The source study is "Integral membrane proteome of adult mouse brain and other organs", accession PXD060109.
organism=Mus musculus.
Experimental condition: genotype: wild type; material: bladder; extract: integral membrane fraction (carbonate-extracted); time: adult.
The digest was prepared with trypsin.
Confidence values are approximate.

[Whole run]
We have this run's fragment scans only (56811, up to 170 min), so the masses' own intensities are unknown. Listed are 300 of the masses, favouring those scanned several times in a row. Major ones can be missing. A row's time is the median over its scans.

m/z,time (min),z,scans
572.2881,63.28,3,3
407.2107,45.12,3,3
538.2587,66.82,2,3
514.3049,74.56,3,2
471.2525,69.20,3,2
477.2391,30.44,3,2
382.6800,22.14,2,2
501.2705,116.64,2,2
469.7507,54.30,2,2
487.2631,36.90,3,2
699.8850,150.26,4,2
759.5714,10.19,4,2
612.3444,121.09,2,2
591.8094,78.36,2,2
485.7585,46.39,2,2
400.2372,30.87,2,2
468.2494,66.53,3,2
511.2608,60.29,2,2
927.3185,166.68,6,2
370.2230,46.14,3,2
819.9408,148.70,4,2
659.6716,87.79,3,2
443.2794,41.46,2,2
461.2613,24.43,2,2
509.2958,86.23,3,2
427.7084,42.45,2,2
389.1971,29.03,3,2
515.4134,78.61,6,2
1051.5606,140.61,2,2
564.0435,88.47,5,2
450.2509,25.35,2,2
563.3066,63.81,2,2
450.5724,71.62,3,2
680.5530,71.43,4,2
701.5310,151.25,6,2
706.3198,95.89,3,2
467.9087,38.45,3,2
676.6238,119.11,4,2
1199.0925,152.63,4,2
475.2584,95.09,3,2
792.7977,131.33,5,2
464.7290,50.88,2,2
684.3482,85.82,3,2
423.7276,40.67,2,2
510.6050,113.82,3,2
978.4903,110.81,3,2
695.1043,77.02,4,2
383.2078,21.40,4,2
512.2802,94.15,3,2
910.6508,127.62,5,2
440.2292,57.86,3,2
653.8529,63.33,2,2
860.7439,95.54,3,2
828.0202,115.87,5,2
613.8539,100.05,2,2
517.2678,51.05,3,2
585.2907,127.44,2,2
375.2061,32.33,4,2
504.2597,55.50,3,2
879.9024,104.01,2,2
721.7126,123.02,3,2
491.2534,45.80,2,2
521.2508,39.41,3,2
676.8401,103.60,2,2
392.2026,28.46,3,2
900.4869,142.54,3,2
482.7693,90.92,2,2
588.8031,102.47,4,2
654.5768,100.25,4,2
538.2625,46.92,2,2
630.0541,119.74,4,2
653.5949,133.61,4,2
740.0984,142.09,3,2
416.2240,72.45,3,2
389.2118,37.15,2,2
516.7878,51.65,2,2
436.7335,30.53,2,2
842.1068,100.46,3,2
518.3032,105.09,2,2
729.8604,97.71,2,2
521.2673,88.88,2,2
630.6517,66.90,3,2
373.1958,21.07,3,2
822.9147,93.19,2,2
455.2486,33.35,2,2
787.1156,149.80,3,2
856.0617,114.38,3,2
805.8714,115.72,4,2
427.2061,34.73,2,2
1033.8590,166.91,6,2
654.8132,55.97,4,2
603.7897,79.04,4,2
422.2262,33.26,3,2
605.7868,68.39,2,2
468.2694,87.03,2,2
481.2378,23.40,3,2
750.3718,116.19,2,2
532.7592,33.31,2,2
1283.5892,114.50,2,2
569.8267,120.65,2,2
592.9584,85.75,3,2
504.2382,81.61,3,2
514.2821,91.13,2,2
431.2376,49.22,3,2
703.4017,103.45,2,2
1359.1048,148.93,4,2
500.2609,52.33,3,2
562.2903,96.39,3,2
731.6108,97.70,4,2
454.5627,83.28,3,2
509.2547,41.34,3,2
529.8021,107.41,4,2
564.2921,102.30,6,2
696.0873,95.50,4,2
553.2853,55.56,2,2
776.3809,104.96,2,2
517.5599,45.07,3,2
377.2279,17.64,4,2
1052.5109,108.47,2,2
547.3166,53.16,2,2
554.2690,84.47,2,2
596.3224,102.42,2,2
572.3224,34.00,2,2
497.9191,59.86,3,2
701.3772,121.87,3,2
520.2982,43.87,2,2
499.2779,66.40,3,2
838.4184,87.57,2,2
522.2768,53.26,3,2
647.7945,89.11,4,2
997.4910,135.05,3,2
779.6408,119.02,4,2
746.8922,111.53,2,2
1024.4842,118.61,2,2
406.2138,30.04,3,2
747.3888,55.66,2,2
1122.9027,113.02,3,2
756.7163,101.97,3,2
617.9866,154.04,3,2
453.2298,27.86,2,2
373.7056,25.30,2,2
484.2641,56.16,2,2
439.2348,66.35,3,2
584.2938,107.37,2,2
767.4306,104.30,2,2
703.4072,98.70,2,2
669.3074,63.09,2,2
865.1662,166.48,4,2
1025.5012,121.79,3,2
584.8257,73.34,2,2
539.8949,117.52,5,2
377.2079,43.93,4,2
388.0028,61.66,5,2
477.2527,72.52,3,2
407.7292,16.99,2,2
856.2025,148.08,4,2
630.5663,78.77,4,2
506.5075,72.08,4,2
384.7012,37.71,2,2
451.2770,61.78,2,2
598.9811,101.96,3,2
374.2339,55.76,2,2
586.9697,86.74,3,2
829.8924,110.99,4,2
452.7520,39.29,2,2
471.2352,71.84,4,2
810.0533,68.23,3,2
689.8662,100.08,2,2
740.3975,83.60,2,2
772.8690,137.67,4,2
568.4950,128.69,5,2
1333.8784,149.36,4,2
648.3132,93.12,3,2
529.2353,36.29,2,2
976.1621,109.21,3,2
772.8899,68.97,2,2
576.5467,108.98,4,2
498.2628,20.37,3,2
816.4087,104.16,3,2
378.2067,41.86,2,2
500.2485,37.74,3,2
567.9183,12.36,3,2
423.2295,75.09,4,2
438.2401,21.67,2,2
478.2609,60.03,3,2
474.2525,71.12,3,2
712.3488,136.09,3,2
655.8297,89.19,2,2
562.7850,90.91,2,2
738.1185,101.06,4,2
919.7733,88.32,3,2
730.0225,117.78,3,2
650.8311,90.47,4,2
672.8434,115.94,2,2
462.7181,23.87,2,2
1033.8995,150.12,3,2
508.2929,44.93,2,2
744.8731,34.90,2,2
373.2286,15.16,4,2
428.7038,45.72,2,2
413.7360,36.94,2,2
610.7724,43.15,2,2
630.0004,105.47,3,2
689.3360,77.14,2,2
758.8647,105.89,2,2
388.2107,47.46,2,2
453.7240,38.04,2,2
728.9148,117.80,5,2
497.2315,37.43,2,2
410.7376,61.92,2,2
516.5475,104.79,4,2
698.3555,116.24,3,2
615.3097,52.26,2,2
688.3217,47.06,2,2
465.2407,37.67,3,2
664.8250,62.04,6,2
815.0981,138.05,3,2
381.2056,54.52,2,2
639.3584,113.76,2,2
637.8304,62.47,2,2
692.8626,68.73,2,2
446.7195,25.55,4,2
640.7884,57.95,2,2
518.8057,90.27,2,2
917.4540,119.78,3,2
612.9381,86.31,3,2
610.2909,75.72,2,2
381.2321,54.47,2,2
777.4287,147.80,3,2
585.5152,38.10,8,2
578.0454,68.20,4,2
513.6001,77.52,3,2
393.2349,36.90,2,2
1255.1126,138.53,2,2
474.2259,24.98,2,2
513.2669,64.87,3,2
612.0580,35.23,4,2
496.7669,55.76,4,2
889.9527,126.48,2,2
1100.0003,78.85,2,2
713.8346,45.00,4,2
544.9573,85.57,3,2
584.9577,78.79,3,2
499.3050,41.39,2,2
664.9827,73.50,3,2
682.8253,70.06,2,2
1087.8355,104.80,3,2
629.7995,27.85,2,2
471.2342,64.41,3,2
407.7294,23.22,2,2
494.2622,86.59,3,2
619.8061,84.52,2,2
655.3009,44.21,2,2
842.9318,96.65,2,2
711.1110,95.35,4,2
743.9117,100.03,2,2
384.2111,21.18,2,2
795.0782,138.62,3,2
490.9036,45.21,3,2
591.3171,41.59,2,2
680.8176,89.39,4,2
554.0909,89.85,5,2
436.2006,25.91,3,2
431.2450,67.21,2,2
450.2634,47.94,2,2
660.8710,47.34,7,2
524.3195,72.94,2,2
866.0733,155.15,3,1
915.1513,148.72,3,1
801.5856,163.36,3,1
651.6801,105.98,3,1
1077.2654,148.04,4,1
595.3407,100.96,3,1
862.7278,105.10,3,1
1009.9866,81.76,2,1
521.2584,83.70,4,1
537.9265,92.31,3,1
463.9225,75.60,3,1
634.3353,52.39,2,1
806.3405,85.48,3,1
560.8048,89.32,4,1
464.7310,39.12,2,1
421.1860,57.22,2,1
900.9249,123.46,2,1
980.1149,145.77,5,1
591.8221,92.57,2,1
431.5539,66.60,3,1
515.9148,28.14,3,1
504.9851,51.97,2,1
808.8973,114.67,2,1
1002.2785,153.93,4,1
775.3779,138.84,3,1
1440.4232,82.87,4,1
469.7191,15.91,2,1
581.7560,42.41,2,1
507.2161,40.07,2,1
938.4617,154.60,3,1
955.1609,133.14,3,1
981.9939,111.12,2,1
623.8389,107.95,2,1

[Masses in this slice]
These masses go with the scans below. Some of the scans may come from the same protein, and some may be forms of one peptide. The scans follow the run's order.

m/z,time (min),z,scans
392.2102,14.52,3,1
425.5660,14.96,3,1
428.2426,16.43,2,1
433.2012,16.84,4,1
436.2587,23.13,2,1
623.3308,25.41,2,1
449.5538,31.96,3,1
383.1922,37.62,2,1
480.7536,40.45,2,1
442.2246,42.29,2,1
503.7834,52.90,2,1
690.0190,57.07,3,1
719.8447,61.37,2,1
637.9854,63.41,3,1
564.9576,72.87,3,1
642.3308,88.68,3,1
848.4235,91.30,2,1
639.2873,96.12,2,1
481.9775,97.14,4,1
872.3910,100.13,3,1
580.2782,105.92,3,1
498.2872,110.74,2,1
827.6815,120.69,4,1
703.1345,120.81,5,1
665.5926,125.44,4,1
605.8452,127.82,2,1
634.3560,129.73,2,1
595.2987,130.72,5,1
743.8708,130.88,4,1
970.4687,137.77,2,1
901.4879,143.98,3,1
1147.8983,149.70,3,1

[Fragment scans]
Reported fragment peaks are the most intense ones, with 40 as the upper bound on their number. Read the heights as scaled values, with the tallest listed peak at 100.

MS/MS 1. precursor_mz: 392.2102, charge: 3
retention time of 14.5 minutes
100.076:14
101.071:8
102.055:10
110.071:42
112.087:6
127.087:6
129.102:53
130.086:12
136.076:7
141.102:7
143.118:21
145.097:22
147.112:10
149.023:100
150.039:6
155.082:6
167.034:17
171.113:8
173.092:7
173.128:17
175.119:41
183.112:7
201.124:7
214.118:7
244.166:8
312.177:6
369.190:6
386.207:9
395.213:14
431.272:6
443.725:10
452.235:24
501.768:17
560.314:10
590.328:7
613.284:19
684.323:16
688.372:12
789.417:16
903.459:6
First choice: ATVNTQEQKR
Match confidence: near certain
Protein: Dual specificity mitogen-activated protein kinase kinase 3 (Map2k3, O09110)
Matched peaks: y1+ (175.119); y7++ (452.235); a2+ (145.097); y8++ (501.768); y6+ (789.417); y6++ (395.213); y5+ (688.372); y4+ (560.314); immonium E (102.055); y7-NH3++ (443.725); b4+ (386.207); immonium Q (101.071); a3+ (244.166); b2+ (173.092); y7+ (903.459); b2-H2O+ (155.082); immonium R-NH3 (112.087); y3+ (431.272)

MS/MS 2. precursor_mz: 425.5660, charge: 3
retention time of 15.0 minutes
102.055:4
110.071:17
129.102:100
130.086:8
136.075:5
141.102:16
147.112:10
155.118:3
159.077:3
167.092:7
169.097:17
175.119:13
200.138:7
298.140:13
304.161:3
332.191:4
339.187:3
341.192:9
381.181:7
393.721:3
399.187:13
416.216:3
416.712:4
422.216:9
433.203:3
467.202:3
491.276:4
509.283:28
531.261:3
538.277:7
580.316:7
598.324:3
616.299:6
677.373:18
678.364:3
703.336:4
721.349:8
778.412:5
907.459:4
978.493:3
First choice: AKPAETPAPAH(+57.02)K
Match confidence: very likely
Protein: Dihydrolipoyllysine-residue succinyltransferase component of 2-oxoglutarate dehydrogenase complex, mitochondrial (Dlst, Q9D2G2)
Matched peaks: y1-H2O+ (129.102); y4+ (509.283); y6+ (677.373); immonium H (110.071); int PAE (298.140); int PAET (399.187); y1+ (147.112); y2+ (341.192); y1-NH3+ (130.086); y10++ (538.277); b2+ (200.138); y5+ (580.316); y7+ (778.412); y8+ (907.459); immonium E (102.055); y9+ (978.493); y6++ (339.187); int PAPAH(+57.02) (531.261); b6+ (598.324)

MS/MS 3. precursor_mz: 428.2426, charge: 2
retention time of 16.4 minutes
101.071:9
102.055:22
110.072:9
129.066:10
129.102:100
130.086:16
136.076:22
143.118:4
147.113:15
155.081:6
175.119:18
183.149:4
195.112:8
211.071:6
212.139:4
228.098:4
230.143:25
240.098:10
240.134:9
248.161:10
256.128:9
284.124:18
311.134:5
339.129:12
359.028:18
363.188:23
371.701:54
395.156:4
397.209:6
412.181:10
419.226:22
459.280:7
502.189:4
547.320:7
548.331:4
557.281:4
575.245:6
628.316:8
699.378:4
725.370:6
First choice: LPADQRR
Match confidence: very likely
Protein: Mitochondrial 2-oxoglutarate/malate carrier protein (Slc25a11, Q9CR62)
Matched peaks: y6++ (371.701); y6-NH3++ (363.188); int PAD (284.124); y1+ (175.119); int PADQ (412.181); immonium Q (101.071); y5-NH3+ (628.316); y3+ (459.280); b4+ (397.209); y6-NH3+ (725.370); y4-NH3+ (557.281); a2+ (183.149)

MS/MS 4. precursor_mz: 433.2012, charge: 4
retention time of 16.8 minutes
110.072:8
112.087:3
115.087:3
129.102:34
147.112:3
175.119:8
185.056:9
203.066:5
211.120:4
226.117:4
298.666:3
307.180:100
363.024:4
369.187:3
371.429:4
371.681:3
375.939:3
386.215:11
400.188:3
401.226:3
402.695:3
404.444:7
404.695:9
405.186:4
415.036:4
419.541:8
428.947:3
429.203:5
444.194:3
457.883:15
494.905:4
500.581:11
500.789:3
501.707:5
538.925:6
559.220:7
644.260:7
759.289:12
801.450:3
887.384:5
First choice: DDKDQDREDARPNR
Match confidence: near certain
Protein: Cell surface A33 antigen (Gpa33, Q9JKA5)
Matched peaks: y5++ (307.180); y11+++ (457.883); y3+ (386.215); y12+++ (500.581); y13++++ M+1 (404.695); y1+ (175.119); y10+++ (419.541); y13++++ (404.444); b9++ (559.220); y13+++ (538.925); b8++ (501.707); a2+ (203.066); precursor-NH3++++ (428.947); y5-NH3++ (298.666); immonium R-NH3 (112.087); y3-NH3+ (369.187)

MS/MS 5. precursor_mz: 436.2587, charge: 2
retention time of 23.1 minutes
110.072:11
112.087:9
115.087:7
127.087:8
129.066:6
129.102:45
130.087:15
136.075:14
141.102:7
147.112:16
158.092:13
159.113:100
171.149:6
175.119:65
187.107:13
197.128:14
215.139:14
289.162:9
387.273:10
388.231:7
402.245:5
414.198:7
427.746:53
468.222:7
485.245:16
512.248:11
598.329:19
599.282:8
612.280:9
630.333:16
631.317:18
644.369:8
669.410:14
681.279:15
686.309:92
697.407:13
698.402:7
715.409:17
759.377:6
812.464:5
First choice: RAQELVR
Match confidence: near certain
Protein: V-type immunoglobulin domain-containing suppressor of T-cell activation (Vsir, Q9D659)
Matched peaks: y1+ (175.119); precursor-NH3++ (427.746); b5+ (598.329); y6+ (715.409); b4+ (485.245); y1-NH3+ (158.092); y3+ (387.273); immonium R-NH3 (112.087); y5+ (644.369); b4-NH3+ (468.222)

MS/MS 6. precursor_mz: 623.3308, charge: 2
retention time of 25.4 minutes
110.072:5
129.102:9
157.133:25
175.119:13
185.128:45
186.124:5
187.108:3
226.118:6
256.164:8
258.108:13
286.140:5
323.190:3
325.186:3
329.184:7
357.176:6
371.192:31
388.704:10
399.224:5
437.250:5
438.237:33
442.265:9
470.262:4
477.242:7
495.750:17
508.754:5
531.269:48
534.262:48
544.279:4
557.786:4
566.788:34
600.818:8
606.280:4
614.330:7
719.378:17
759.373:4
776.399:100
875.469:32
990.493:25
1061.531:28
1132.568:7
First choice: unknown

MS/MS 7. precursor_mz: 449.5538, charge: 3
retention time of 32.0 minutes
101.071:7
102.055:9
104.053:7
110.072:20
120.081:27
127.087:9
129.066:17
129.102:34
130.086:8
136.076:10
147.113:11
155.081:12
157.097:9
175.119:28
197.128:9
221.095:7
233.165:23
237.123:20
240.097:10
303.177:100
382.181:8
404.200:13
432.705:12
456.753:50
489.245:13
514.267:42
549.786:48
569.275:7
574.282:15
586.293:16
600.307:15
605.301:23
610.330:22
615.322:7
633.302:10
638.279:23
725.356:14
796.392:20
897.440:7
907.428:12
First choice: M(+15.99)TADGRLPADQR
Match confidence: near certain
Protein: Mitochondrial 2-oxoglutarate/malate carrier protein (Slc25a11, Q9CR62)
Matched peaks: y2+ (303.177); y8++ (456.753); y10++ (549.786); y9++ (514.267); y1+ (175.119); y5+ (586.293); y11++ (600.307); y4+ (489.245); immonium Q (101.071); immonium M (104.053); a2+ (221.095)

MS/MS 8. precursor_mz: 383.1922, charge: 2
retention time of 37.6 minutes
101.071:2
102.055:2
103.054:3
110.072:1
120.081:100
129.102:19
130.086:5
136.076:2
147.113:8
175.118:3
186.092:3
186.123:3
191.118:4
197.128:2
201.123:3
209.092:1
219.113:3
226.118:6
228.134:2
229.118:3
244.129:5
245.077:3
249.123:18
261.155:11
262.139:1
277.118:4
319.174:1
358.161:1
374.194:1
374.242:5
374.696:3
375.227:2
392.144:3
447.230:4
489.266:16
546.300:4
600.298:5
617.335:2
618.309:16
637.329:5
First choice: no peptide assigned

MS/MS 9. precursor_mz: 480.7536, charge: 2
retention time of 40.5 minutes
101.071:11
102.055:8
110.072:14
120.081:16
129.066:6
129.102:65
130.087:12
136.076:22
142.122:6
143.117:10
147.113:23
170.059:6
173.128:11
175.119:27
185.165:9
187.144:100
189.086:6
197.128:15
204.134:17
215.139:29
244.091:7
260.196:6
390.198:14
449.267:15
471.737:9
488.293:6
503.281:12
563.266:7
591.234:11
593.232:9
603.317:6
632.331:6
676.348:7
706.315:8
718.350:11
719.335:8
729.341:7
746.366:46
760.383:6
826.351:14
First choice: TINELGE(+57.02)K
Match confidence: likely
Protein: Dihydrolipoyllysine-residue succinyltransferase component of 2-oxoglutarate dehydrogenase complex, mitochondrial (Dlst, Q9D2G2), if the peptide is right
Matched peaks: a2+ (187.144); y1-H2O+ (129.102); y6+ (746.366); b2+ (215.139); y1+ (147.113); b2-H2O+ (197.128); y3+ (390.198); y4+ (503.281); y1-NH3+ (130.087); immonium E (102.055); int NE (244.091); y6-NH3+ (729.341)

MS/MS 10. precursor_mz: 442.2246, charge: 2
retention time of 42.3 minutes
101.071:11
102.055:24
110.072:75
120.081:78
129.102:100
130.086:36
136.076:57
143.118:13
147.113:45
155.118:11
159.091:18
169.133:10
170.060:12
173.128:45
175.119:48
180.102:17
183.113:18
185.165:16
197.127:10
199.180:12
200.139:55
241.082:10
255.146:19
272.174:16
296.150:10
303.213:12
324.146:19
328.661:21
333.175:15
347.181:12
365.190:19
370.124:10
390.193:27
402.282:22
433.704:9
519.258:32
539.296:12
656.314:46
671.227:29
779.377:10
First choice: NLHWGEK
Match confidence: very likely
Protein: Mitochondrial outer membrane protein SLC25A46 (Slc25a46, Q9CQS4)
Matched peaks: y1-H2O+ (129.102); immonium H (110.072); a2+ (200.139); y5+ (656.314); y1+ (147.113); y1-NH3+ (130.086); y4+ (519.258); immonium E (102.055); y5++ (328.661); b3+ (365.190); immonium W (159.091); y3+ (333.175); b3-H2O+ (347.181); precursor-NH3++ (433.704)

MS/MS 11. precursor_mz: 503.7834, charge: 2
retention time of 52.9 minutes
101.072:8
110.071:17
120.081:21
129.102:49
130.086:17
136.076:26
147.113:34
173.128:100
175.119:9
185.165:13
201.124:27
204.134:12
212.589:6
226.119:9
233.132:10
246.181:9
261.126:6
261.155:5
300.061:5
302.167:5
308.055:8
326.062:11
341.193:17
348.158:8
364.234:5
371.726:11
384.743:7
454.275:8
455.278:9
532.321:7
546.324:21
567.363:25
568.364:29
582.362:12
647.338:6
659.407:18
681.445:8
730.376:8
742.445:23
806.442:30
First choice: TVM(+15.99)LGTAAVK
Match confidence: near certain
Protein: Ras-related protein Rab-25 (Rab25, Q9WTL2)
Matched peaks: a2+ (173.128); y1-H2O+ (129.102); y1+ (147.113); y8+ (806.442); b2+ (201.124); y8-CH4SO+ (742.445); y6+ (546.324); y7+ (659.407); y1-NH3+ (130.086); y2+ (246.181); b3+ (348.158)

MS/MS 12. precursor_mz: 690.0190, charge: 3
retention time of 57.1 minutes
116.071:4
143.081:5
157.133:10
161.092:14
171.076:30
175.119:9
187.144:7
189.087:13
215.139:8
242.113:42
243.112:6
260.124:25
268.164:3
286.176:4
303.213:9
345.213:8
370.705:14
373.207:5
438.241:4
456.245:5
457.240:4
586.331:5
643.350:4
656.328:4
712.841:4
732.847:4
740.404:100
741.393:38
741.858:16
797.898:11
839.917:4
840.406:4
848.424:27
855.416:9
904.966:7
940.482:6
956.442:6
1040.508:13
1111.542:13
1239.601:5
First choice: TSAITLGNAQAGQDPGPGEKR
Match confidence: near certain
Protein: Ras-related protein Rab-25 (Rab25, Q9WTL2)
Matched peaks: y7+ (740.404); b3-H2O+ (242.113); b2-H2O+ (171.076); y17++ (848.424); b3+ (260.124); a2+ (161.092); y7++ (370.705); b2+ (189.087); y10+ (1040.508); y11+ (1111.542); y16++ (797.898); y2+ (303.213); y1+ (175.119); a4+ (345.213); int IT (215.139); y18++ (904.966); int IT-CO (187.144); y19++ (940.482); b5-H2O+ (456.245); b4+ (373.207); y12+ (1239.601); y5+ (586.331); y6+ (643.350); y15-NH3++ (732.847); y17-NH3++ (839.917); int AIT (286.176); y14++ (712.841); int AIT-H2O (268.164)

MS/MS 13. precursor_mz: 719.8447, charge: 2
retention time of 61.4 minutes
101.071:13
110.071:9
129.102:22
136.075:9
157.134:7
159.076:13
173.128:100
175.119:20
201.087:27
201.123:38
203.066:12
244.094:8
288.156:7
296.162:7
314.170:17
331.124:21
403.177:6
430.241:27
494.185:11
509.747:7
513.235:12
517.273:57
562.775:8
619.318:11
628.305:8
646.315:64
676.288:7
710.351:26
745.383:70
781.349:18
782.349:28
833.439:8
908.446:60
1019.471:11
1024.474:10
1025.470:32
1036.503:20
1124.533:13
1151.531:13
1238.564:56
First choice: SISDQYVESPTGR
Match confidence: near certain
Protein: Sphingomyelin phosphodiesterase 4 (Smpd4, Q6ZPR5)
Matched peaks: a2+ (173.128); y7+ (745.383); y6+ (646.315); y8+ (908.446); y5+ (517.273); y11+ (1238.564); b2+ (201.123); y4+ (430.241); int SDQ (331.124); y1+ (175.119); y9+ (1036.503); y10+ (1151.531); int TG (159.076); immonium Q (101.071); int SD (203.066); b5-H2O+ (513.235); int SDQY (494.185); y9-NH3+ (1019.471); immonium Y (136.075); int DQ (244.094); y6-H2O+ (628.305); y9-H2O++ (509.747); b3+ (288.156); b6-H2O+ (676.288); b4+ (403.177)

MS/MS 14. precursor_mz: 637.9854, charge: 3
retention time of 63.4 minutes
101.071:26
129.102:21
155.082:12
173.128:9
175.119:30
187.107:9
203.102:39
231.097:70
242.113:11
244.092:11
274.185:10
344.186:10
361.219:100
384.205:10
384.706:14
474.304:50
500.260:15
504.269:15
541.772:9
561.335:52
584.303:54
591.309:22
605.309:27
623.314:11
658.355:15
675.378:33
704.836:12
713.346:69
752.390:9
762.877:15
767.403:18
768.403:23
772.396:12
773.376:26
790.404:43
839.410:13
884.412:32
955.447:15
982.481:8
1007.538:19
Against scan 12, the neutral mass is about 156.10 Da lighter. Moved by the same mass: scan 12's y7+ to 584.303 (y6+ here), y10+ to 884.412 (y9+ here), y11+ to 955.447 (y10+ here).
First choice: TSAITLGNAQAGQDPGPGEK
Match confidence: toss-up
Protein: Ras-related protein Rab-25 (Rab25, Q9WTL2), if the peptide is right
Matched peaks: y6+ (584.303); y9+ (884.412); immonium Q (101.071); y1-H2O+ (129.102); y10+ (955.447); b3-H2O+ (242.113)

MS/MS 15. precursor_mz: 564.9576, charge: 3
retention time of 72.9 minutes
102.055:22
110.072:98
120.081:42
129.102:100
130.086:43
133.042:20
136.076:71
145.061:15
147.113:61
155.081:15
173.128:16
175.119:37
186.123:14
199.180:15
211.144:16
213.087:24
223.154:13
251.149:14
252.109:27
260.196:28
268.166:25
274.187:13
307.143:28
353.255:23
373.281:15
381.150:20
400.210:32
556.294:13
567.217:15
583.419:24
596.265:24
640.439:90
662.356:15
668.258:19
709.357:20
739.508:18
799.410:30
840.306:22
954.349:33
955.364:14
First choice: HNEE(+57.02)TGDNVGPLIIK
Match confidence: likely
Lower-ranked matches: HNE(+57.02)ETGDNVGPLIIK (long shot)
These differ only in where the modification sits.
Protein: CDGSH iron-sulfur domain-containing protein 1 (Cisd1, Q91WS0), if the peptide is right
Matched peaks under the best match: y1-H2O+ (129.102); immonium H (110.072); y6+ (640.439); y1+ (147.113); y1-NH3+ (130.086); b8+ (954.349); y2+ (260.196); b2+ (252.109); int GPL (268.166); y5+ (583.419); b7+ (840.306); immonium E (102.055); b3+ (381.150); b5+ (668.258); y7+ (739.508); int PL (211.144); y3+ (373.281); int GP (155.081); b4+ (567.217)

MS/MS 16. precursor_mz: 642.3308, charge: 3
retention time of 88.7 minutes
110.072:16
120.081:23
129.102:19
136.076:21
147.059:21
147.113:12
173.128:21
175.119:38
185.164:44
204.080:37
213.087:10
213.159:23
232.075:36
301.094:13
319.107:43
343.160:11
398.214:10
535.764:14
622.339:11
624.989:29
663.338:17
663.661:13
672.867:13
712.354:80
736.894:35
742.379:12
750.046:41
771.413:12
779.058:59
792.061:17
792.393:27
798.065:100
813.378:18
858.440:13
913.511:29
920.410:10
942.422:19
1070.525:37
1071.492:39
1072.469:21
First choice: ASIQENVLPDSPLYHNK
Match confidence: very likely
Protein: Sphingomyelin phosphodiesterase 4 (Smpd4, Q6ZPR5)
Matched peaks: y9+ (1070.525); immonium Y (136.076); y1-H2O+ (129.102); immonium H (110.072); y9++ (535.764); y7+ (858.440); y1+ (147.113); b7+ (742.379); y6+ (771.413); y3+ (398.214)

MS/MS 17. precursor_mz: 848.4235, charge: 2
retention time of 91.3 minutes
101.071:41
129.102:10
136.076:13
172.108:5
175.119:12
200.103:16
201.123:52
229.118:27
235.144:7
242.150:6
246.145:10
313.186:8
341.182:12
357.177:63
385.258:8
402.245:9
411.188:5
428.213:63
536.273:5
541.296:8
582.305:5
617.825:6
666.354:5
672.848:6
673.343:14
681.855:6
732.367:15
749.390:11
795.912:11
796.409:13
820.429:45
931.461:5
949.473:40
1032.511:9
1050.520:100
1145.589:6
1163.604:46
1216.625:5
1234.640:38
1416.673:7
First choice: no confident match

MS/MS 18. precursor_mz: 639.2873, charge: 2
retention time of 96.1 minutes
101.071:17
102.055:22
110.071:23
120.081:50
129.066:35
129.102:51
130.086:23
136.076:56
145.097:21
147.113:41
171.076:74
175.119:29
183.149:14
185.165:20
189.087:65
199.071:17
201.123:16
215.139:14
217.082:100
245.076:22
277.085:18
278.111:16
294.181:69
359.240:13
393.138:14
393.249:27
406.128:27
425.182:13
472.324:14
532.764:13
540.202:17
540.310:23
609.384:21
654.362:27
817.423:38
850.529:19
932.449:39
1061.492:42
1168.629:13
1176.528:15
First choice: TDEDYNFVFK
Match confidence: near certain
Protein: Ras-related protein Rab-25 (Rab25, Q9WTL2)
Matched peaks: b2+ (217.082); y2+ (294.181); a2+ (189.087); immonium Y (136.076); y1-H2O+ (129.102); immonium F (120.081); y8+ (1061.492); y1+ (147.113); y7+ (932.449); y6+ (817.423); y5+ (654.362); y3+ (393.249); y1-NH3+ (130.086); int DE (245.076); immonium E (102.055); b2-H2O+ (199.071); int YN (278.111); y9+ (1176.528); int DYN (393.138); int YNF (425.182)

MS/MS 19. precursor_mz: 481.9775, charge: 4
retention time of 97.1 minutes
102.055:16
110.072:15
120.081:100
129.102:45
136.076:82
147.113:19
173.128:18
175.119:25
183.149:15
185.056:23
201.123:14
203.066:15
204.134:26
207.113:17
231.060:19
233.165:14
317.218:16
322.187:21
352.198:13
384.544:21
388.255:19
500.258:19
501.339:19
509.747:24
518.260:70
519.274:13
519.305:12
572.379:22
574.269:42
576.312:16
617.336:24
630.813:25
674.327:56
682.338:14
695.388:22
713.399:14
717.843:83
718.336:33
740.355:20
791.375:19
First choice: DDIFSSLEEEGKDRER
Match confidence: near certain
Protein: Emerin (Emd, O08579)
Matched peaks: immonium F (120.081); y12++ (717.843); y11++ (674.327); y9++ (574.269); y1+ (175.119); y10++ (630.813); y8++ (509.747); y13++ (791.375); b2+ (231.060); immonium E (102.055); a2+ (203.066); y5++ (352.198)

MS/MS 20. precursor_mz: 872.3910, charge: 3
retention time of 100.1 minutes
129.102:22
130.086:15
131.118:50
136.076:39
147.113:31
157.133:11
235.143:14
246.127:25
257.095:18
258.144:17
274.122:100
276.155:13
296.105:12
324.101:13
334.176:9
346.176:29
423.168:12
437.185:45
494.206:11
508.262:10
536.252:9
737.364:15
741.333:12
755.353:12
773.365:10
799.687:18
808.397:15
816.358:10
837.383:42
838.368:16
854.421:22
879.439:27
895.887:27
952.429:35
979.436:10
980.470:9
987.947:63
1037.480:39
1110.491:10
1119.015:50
First choice: unidentified

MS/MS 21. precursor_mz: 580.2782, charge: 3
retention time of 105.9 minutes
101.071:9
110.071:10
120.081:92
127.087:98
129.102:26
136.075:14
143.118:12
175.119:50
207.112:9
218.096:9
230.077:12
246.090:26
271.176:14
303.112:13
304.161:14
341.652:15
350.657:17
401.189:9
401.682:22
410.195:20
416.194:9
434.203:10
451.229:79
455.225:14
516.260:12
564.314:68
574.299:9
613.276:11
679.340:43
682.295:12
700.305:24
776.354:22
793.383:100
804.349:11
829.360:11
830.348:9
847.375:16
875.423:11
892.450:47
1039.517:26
First choice: not identified

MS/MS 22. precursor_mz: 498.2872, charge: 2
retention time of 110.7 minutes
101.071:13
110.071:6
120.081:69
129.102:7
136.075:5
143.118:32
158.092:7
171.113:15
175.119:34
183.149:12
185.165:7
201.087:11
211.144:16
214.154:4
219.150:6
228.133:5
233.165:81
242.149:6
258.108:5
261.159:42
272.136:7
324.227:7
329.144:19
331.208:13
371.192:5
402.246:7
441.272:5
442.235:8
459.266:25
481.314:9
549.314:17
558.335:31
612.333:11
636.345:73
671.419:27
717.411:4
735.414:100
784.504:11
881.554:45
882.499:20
First choice: LFVSFLNR
Match confidence: near certain
Protein: Sphingomyelin phosphodiesterase 4 (Smpd4, Q6ZPR5)
Matched peaks: y6+ (735.414); a2+ (233.165); y5+ (636.345); immonium F (120.081); b2+ (261.159); y1+ (175.119); y4+ (549.314); y3+ (402.246); y1-NH3+ (158.092); y2-NH3+ (272.136); int LN (228.133)
Further peaks fit a co-eluting peptide: AVAEQIPLLVQGVR [z=3] - b2+ (171.113); b3+ (242.149); y3+ (331.208); b4+ (371.192); y4+ (459.266); y5+ (558.335); b6+ (612.333); y6+ (671.419); y7+ (784.504); y8+ (881.554)

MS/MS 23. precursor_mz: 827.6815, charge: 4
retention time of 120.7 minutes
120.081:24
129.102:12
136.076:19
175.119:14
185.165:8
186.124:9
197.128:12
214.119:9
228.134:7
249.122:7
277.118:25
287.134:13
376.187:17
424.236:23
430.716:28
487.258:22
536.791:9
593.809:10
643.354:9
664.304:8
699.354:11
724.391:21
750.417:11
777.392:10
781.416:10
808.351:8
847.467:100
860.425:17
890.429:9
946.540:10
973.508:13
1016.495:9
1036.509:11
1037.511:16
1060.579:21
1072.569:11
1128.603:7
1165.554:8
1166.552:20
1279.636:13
First choice: unidentified

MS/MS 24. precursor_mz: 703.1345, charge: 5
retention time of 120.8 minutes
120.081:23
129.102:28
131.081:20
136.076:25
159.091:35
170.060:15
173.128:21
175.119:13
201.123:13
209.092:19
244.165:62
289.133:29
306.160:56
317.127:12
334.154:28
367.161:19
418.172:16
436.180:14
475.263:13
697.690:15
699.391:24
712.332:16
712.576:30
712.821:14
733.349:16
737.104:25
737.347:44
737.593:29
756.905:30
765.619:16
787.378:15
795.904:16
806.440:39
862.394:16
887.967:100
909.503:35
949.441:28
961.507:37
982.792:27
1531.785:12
First choice: (-17.03)-QPGTSLVDADTFHHQVRDDIFSSLEEEGKDR
Match confidence: toss-up
Protein: Emerin (Emd, O08579), if the peptide is right
Matched peaks: y4+++ (159.091); y24+++ (949.441); immonium F (120.081); b4+ (367.161); b2+ (209.092); y7+ (862.394); y6+ (733.349); b5-H2O+ (436.180); y4+ (475.263); y1+ (175.119)

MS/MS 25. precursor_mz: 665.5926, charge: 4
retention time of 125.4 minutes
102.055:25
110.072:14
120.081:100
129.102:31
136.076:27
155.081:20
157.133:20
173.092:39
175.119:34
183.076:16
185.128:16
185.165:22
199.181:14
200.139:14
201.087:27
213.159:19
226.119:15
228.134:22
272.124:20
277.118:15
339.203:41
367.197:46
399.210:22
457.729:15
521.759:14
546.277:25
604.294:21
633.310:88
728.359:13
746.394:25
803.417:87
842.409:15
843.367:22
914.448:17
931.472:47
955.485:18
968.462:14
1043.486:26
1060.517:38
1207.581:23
First choice: EAALLNLKDNQELFEQGLSFSHR
Match confidence: near certain
Protein: Large ribosomal subunit protein mL44 (Mrpl44, Q9CY73)
Matched peaks: immonium F (120.081); y5+ (633.310); y7+ (803.417); y8+ (931.472); b4-H2O+ (367.197); a2+ (173.092); y9+ (1060.517); y1+ (175.119); b2+ (201.087); y9-NH3+ (1043.486); y4+ (546.277); y6+ (746.394); a1+ (102.055); y10+ (1207.581); int LN (228.134); y3+ (399.210); y10++ (604.294); b3+ (272.124); int AL-CO (157.133); y8-NH3+ (914.448); b2-H2O+ (183.076); int AL (185.128); y8-NH3++ (457.729); int FE (277.118); y9-H2O++ (521.759); immonium H (110.072); int LN-CO (200.139)

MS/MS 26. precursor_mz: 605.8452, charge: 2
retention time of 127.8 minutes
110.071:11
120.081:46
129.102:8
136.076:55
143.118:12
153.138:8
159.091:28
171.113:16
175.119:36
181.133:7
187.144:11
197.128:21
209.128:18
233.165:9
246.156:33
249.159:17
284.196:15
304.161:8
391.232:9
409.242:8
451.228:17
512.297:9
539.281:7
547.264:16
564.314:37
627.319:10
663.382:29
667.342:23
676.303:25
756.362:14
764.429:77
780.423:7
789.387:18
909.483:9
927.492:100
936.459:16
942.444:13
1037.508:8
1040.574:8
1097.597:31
First choice: LGIYTVLFER
Match confidence: near certain
Protein: Mitochondrial 2-oxoglutarate/malate carrier protein (Slc25a11, Q9CR62)
Matched peaks: y7+ (927.492); y6+ (764.429); immonium Y (136.076); immonium F (120.081); y4+ (564.314); y1+ (175.119); y9+ (1097.597); y5+ (663.382); y3+ (451.228); b2+ (171.113); b3+ (284.196); a2+ (143.118); y7-H2O+ (909.483); y2+ (304.161); y8+ (1040.574)

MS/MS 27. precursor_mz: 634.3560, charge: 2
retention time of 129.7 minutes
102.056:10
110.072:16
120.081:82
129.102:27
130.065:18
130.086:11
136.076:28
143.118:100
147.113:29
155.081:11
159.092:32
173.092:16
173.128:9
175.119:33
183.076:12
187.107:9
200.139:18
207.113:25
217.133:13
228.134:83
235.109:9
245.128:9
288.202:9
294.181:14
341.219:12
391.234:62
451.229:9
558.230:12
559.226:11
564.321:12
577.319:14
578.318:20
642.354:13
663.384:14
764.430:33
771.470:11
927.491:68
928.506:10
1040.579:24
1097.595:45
Compared with scan 26, this peptide measures about 57.02 Da heavier. Recurring here: that scan's y1+, y3+, y5+, y6+, y7+, y8+ and y9+. Shifted by that mass: scan 26's b2+ to 228.134, b3+ to 341.219.
First choice: (+57.02)-LGIYTVLFER
Match confidence: very likely
Protein: Mitochondrial 2-oxoglutarate/malate carrier protein (Slc25a11, Q9CR62)
Matched peaks: a1+ (143.118); b2+ (228.134); immonium F (120.081); y7+ (927.491); y9+ (1097.595); y6+ (764.430); y1+ (175.119); immonium Y (136.076); y8+ (1040.579); a2+ (200.139); y5+ (663.384); b3+ (341.219); immonium E (102.056); y3+ (451.229)

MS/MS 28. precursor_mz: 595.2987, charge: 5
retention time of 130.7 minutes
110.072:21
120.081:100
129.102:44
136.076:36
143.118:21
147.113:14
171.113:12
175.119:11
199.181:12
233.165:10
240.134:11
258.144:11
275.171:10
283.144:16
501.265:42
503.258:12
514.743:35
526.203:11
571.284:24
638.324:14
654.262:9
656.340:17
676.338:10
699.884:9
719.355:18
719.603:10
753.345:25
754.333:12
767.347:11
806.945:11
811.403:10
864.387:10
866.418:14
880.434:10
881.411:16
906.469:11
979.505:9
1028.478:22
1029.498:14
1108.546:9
First choice: VC(+57.02)EHLNLLEKDYFGLLFQDHPEQK
Match confidence: near certain
Protein: Band 4.1-like protein 2 (Epb41l2, O70318)
Matched peaks: immonium F (120.081); y1-H2O+ (129.102); y4+ (501.265); immonium Y (136.076); y8++ (514.743); y9++ (571.284); y8+ (1028.478); int GL-CO (143.118); immonium H (110.072); y11++ (656.340); y7+ (881.411); b7+ (866.418); y1+ (147.113); y5+ (638.324); int GL (171.113); y2-NH3+ (258.144); b4+ (526.203); y13++ (811.403); y7-NH3+ (864.387); y2+ (275.171); b11++ (676.338); b8+ (979.505); b9+ (1108.546)

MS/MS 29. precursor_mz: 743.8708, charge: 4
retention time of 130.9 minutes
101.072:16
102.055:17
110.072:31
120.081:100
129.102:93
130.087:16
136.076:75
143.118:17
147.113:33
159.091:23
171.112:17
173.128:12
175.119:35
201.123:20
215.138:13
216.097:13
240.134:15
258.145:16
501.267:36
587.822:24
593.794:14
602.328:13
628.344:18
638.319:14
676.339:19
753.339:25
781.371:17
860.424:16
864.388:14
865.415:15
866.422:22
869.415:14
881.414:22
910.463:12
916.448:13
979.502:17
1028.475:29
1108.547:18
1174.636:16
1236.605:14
The same neutral mass as scan 28, at another charge and at about the same time. Shared peaks include that scan's b8+, b9+, b11++, y1+, y4+, y5+, y7+ and y8+.
First choice: VC(+57.02)EHLNLLEKDYFGLLFQDHPEQK
Match confidence: very likely
Protein: Band 4.1-like protein 2 (Epb41l2, O70318)
Matched peaks: immonium F (120.081); y1-H2O+ (129.102); immonium Y (136.076); y4+ (501.267); y1+ (147.113); immonium H (110.072); y8+ (1028.475); b6+ (753.339); y7+ (881.414); b7+ (866.422); b11++ (676.339); b9+ (1108.547); int GL-CO (143.118); immonium E (102.055); b8+ (979.502); int GL (171.112); y2-NH3+ (258.145); immonium Q (101.072); y1-NH3+ (130.087); y7-NH3+ (864.388); y5+ (638.319); b20++ (1236.605); b15++ (916.448)

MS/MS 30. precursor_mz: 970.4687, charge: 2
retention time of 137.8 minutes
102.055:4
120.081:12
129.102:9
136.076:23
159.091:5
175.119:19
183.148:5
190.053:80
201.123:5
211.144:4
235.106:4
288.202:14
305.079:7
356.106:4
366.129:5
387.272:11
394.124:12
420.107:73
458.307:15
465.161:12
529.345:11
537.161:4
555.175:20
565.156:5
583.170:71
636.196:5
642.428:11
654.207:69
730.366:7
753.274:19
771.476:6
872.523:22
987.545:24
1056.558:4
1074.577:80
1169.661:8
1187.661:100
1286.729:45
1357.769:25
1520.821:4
First choice: (+42.01)-M(+15.99)DDYAVLSDTELAAVLR
Match confidence: near certain
Protein: Emerin (Emd, O08579)
Matched peaks: y11+ (1187.661); b1+ (190.053); y10+ (1074.577); b3+ (420.107); b4+ (583.170); b5+ (654.207); y12+ (1286.729); y13+ (1357.769); y9+ (987.545); immonium Y (136.076); y8+ (872.523); a4+ (555.175); b6+ (753.274); y1+ (175.119); y4+ (458.307); y2+ (288.202); int DDY (394.124); int DDYA (465.161); y6+ (642.428); y5+ (529.345); y3+ (387.272); y11-H2O+ (1169.661); b2+ (305.079); y7+ (771.476); b4-H2O+ (565.156); int LS (201.123); b5-H2O+ (636.196); y10-H2O+ (1056.558); int YA (235.106); y14+ (1520.821); b3-CH4SO+ (356.106); immonium E (102.055)

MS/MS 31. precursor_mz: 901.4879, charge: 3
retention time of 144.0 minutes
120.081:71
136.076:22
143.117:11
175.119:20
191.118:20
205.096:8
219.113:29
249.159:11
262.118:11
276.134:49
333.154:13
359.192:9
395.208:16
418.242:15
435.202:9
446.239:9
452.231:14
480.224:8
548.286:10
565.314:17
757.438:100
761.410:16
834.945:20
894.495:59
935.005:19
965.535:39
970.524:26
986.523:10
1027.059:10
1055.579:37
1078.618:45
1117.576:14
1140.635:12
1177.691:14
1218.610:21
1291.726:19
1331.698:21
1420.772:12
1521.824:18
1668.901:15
First choice: FAGFGIGLASLFTENVLAHPC(+57.02)IVLR
Match confidence: near certain
Protein: Mitochondrial outer membrane protein SLC25A46 (Slc25a46, Q9CQS4)
Matched peaks: y6+ (757.438); immonium F (120.081); y7+ (894.495); b3+ (276.134); y9+ (1078.618); y8+ (965.535); y19++ (1055.579); b2+ (219.113); y17++ (970.524); y14++ (834.945); a2+ (191.118); y1+ (175.119); y11+ (1291.726); y16++ (935.005); y13+ (1521.824); y13++ (761.410); y14+ (1668.901); a5+ (452.231); y10+ (1177.691); int AGFG (333.154); y21++ (1140.635); y12+ (1420.772); int GFG (262.118); y18++ (1027.059); int GF (205.096); b5+ (480.224)

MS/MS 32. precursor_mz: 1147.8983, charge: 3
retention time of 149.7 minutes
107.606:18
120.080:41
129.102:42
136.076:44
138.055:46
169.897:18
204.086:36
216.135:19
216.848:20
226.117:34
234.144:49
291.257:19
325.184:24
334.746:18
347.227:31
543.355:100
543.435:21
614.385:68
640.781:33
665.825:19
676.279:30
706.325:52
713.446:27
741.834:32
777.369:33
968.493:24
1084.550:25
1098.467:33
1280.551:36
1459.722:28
First choice: (-17.03)-QHTASWMC(+57.02)LSLLAALASSAGDTWASEVAPVLSK
Match confidence: very likely
Protein: Transmembrane protein 19 (Tmem19, Q91W52)
Matched peaks: y5+ (543.355); y6+ (614.385); b12++ (706.325); y2+ (234.144); y1-H2O+ (129.102); b11-H2O+ (1280.551); b9+ (1098.467); b14++ (777.369); b11-H2O++ (640.781); b13++ (741.834); y3+ (347.227); b6-H2O+ (676.279); y14+ (1459.722); y7+ (713.446); y2-H2O+ (216.135)

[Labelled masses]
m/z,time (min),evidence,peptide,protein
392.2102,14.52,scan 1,ATVNTQEQKR,Map2k3
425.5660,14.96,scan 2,AKPAETPAPAH(+57.02)K,Dlst
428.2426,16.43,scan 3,LPADQRR,Slc25a11
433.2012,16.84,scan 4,DDKDQDREDARPNR,Gpa33
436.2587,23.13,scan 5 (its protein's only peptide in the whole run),RAQELVR,Vsir (rests on one peptide)
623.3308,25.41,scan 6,unassigned,-
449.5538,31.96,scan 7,M(+15.99)TADGRLPADQR,Slc25a11
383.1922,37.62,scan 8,unassigned,-
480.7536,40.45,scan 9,TINELGE(+57.02)K (uncertain),"Dlst, if the peptide is right"
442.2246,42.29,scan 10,NLHWGEK,Slc25a46
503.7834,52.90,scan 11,TVM(+15.99)LGTAAVK,Rab25
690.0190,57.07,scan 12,TSAITLGNAQAGQDPGPGEKR,Rab25
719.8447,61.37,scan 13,SISDQYVESPTGR,Smpd4
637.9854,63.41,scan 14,TSAITLGNAQAGQDPGPGEK (uncertain),"Rab25, if the peptide is right"
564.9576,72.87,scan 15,HNEE(+57.02)TGDNVGPLIIK (uncertain),"Cisd1, if the peptide is right"
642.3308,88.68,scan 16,ASIQENVLPDSPLYHNK,Smpd4
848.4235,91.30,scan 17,unassigned,-
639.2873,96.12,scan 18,TDEDYNFVFK,Rab25
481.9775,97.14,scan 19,DDIFSSLEEEGKDRER,Emd
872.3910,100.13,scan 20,unassigned,-
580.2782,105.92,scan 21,unassigned,-
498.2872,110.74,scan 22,LFVSFLNR,Smpd4
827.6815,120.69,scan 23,unassigned,-
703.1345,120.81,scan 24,(-17.03)-QPGTSLVDADTFHHQVRDDIFSSLEEEGKDR (uncertain),"Emd, if the peptide is right"
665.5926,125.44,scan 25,EAALLNLKDNQELFEQGLSFSHR,Mrpl44
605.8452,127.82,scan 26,LGIYTVLFER,Slc25a11
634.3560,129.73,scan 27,(+57.02)-LGIYTVLFER,Slc25a11
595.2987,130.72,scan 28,VC(+57.02)EHLNLLEKDYFGLLFQDHPEQK,Epb41l2
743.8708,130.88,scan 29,VC(+57.02)EHLNLLEKDYFGLLFQDHPEQK,Epb41l2
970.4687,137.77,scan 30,(+42.01)-M(+15.99)DDYAVLSDTELAAVLR,Emd
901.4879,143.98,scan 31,FAGFGIGLASLFTENVLAHPC(+57.02)IVLR,Slc25a46
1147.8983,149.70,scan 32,(-17.03)-QHTASWMC(+57.02)LSLLAALASSAGDTWASEVAPVLSK,Tmem19

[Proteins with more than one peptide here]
- Scans 3, 7, 26 and 27: 3 peptides of Mitochondrial 2-oxoglutarate/malate carrier protein (Slc25a11, Q9CR62). These scans cover residues 99-108 and 147-159 of its 314 residues.
- Scans 10 and 31: 2 peptides of Mitochondrial outer membrane protein SLC25A46 (Slc25a46, Q9CQS4). These scans cover residues 54-60 and 100-124 of its 418 residues.
- Scans 11, 12 and 18: 3 peptides of Ras-related protein Rab-25 (Rab25, Q9WTL2). These scans cover residues 5-14, 53-62 and 187-207 of its 213 residues. Scan 14 may belong here too.
- Scans 13, 16 and 22: 3 peptides of Sphingomyelin phosphodiesterase 4 (Smpd4, Q6ZPR5). These scans cover residues 120-136, 443-450 and 566-578 of its 823 residues.
- Scans 19 and 30: 2 peptides of Emerin (Emd, O08579). These scans cover residues 1-17 and 137-152 of its 259 residues. Scan 24 may belong here too.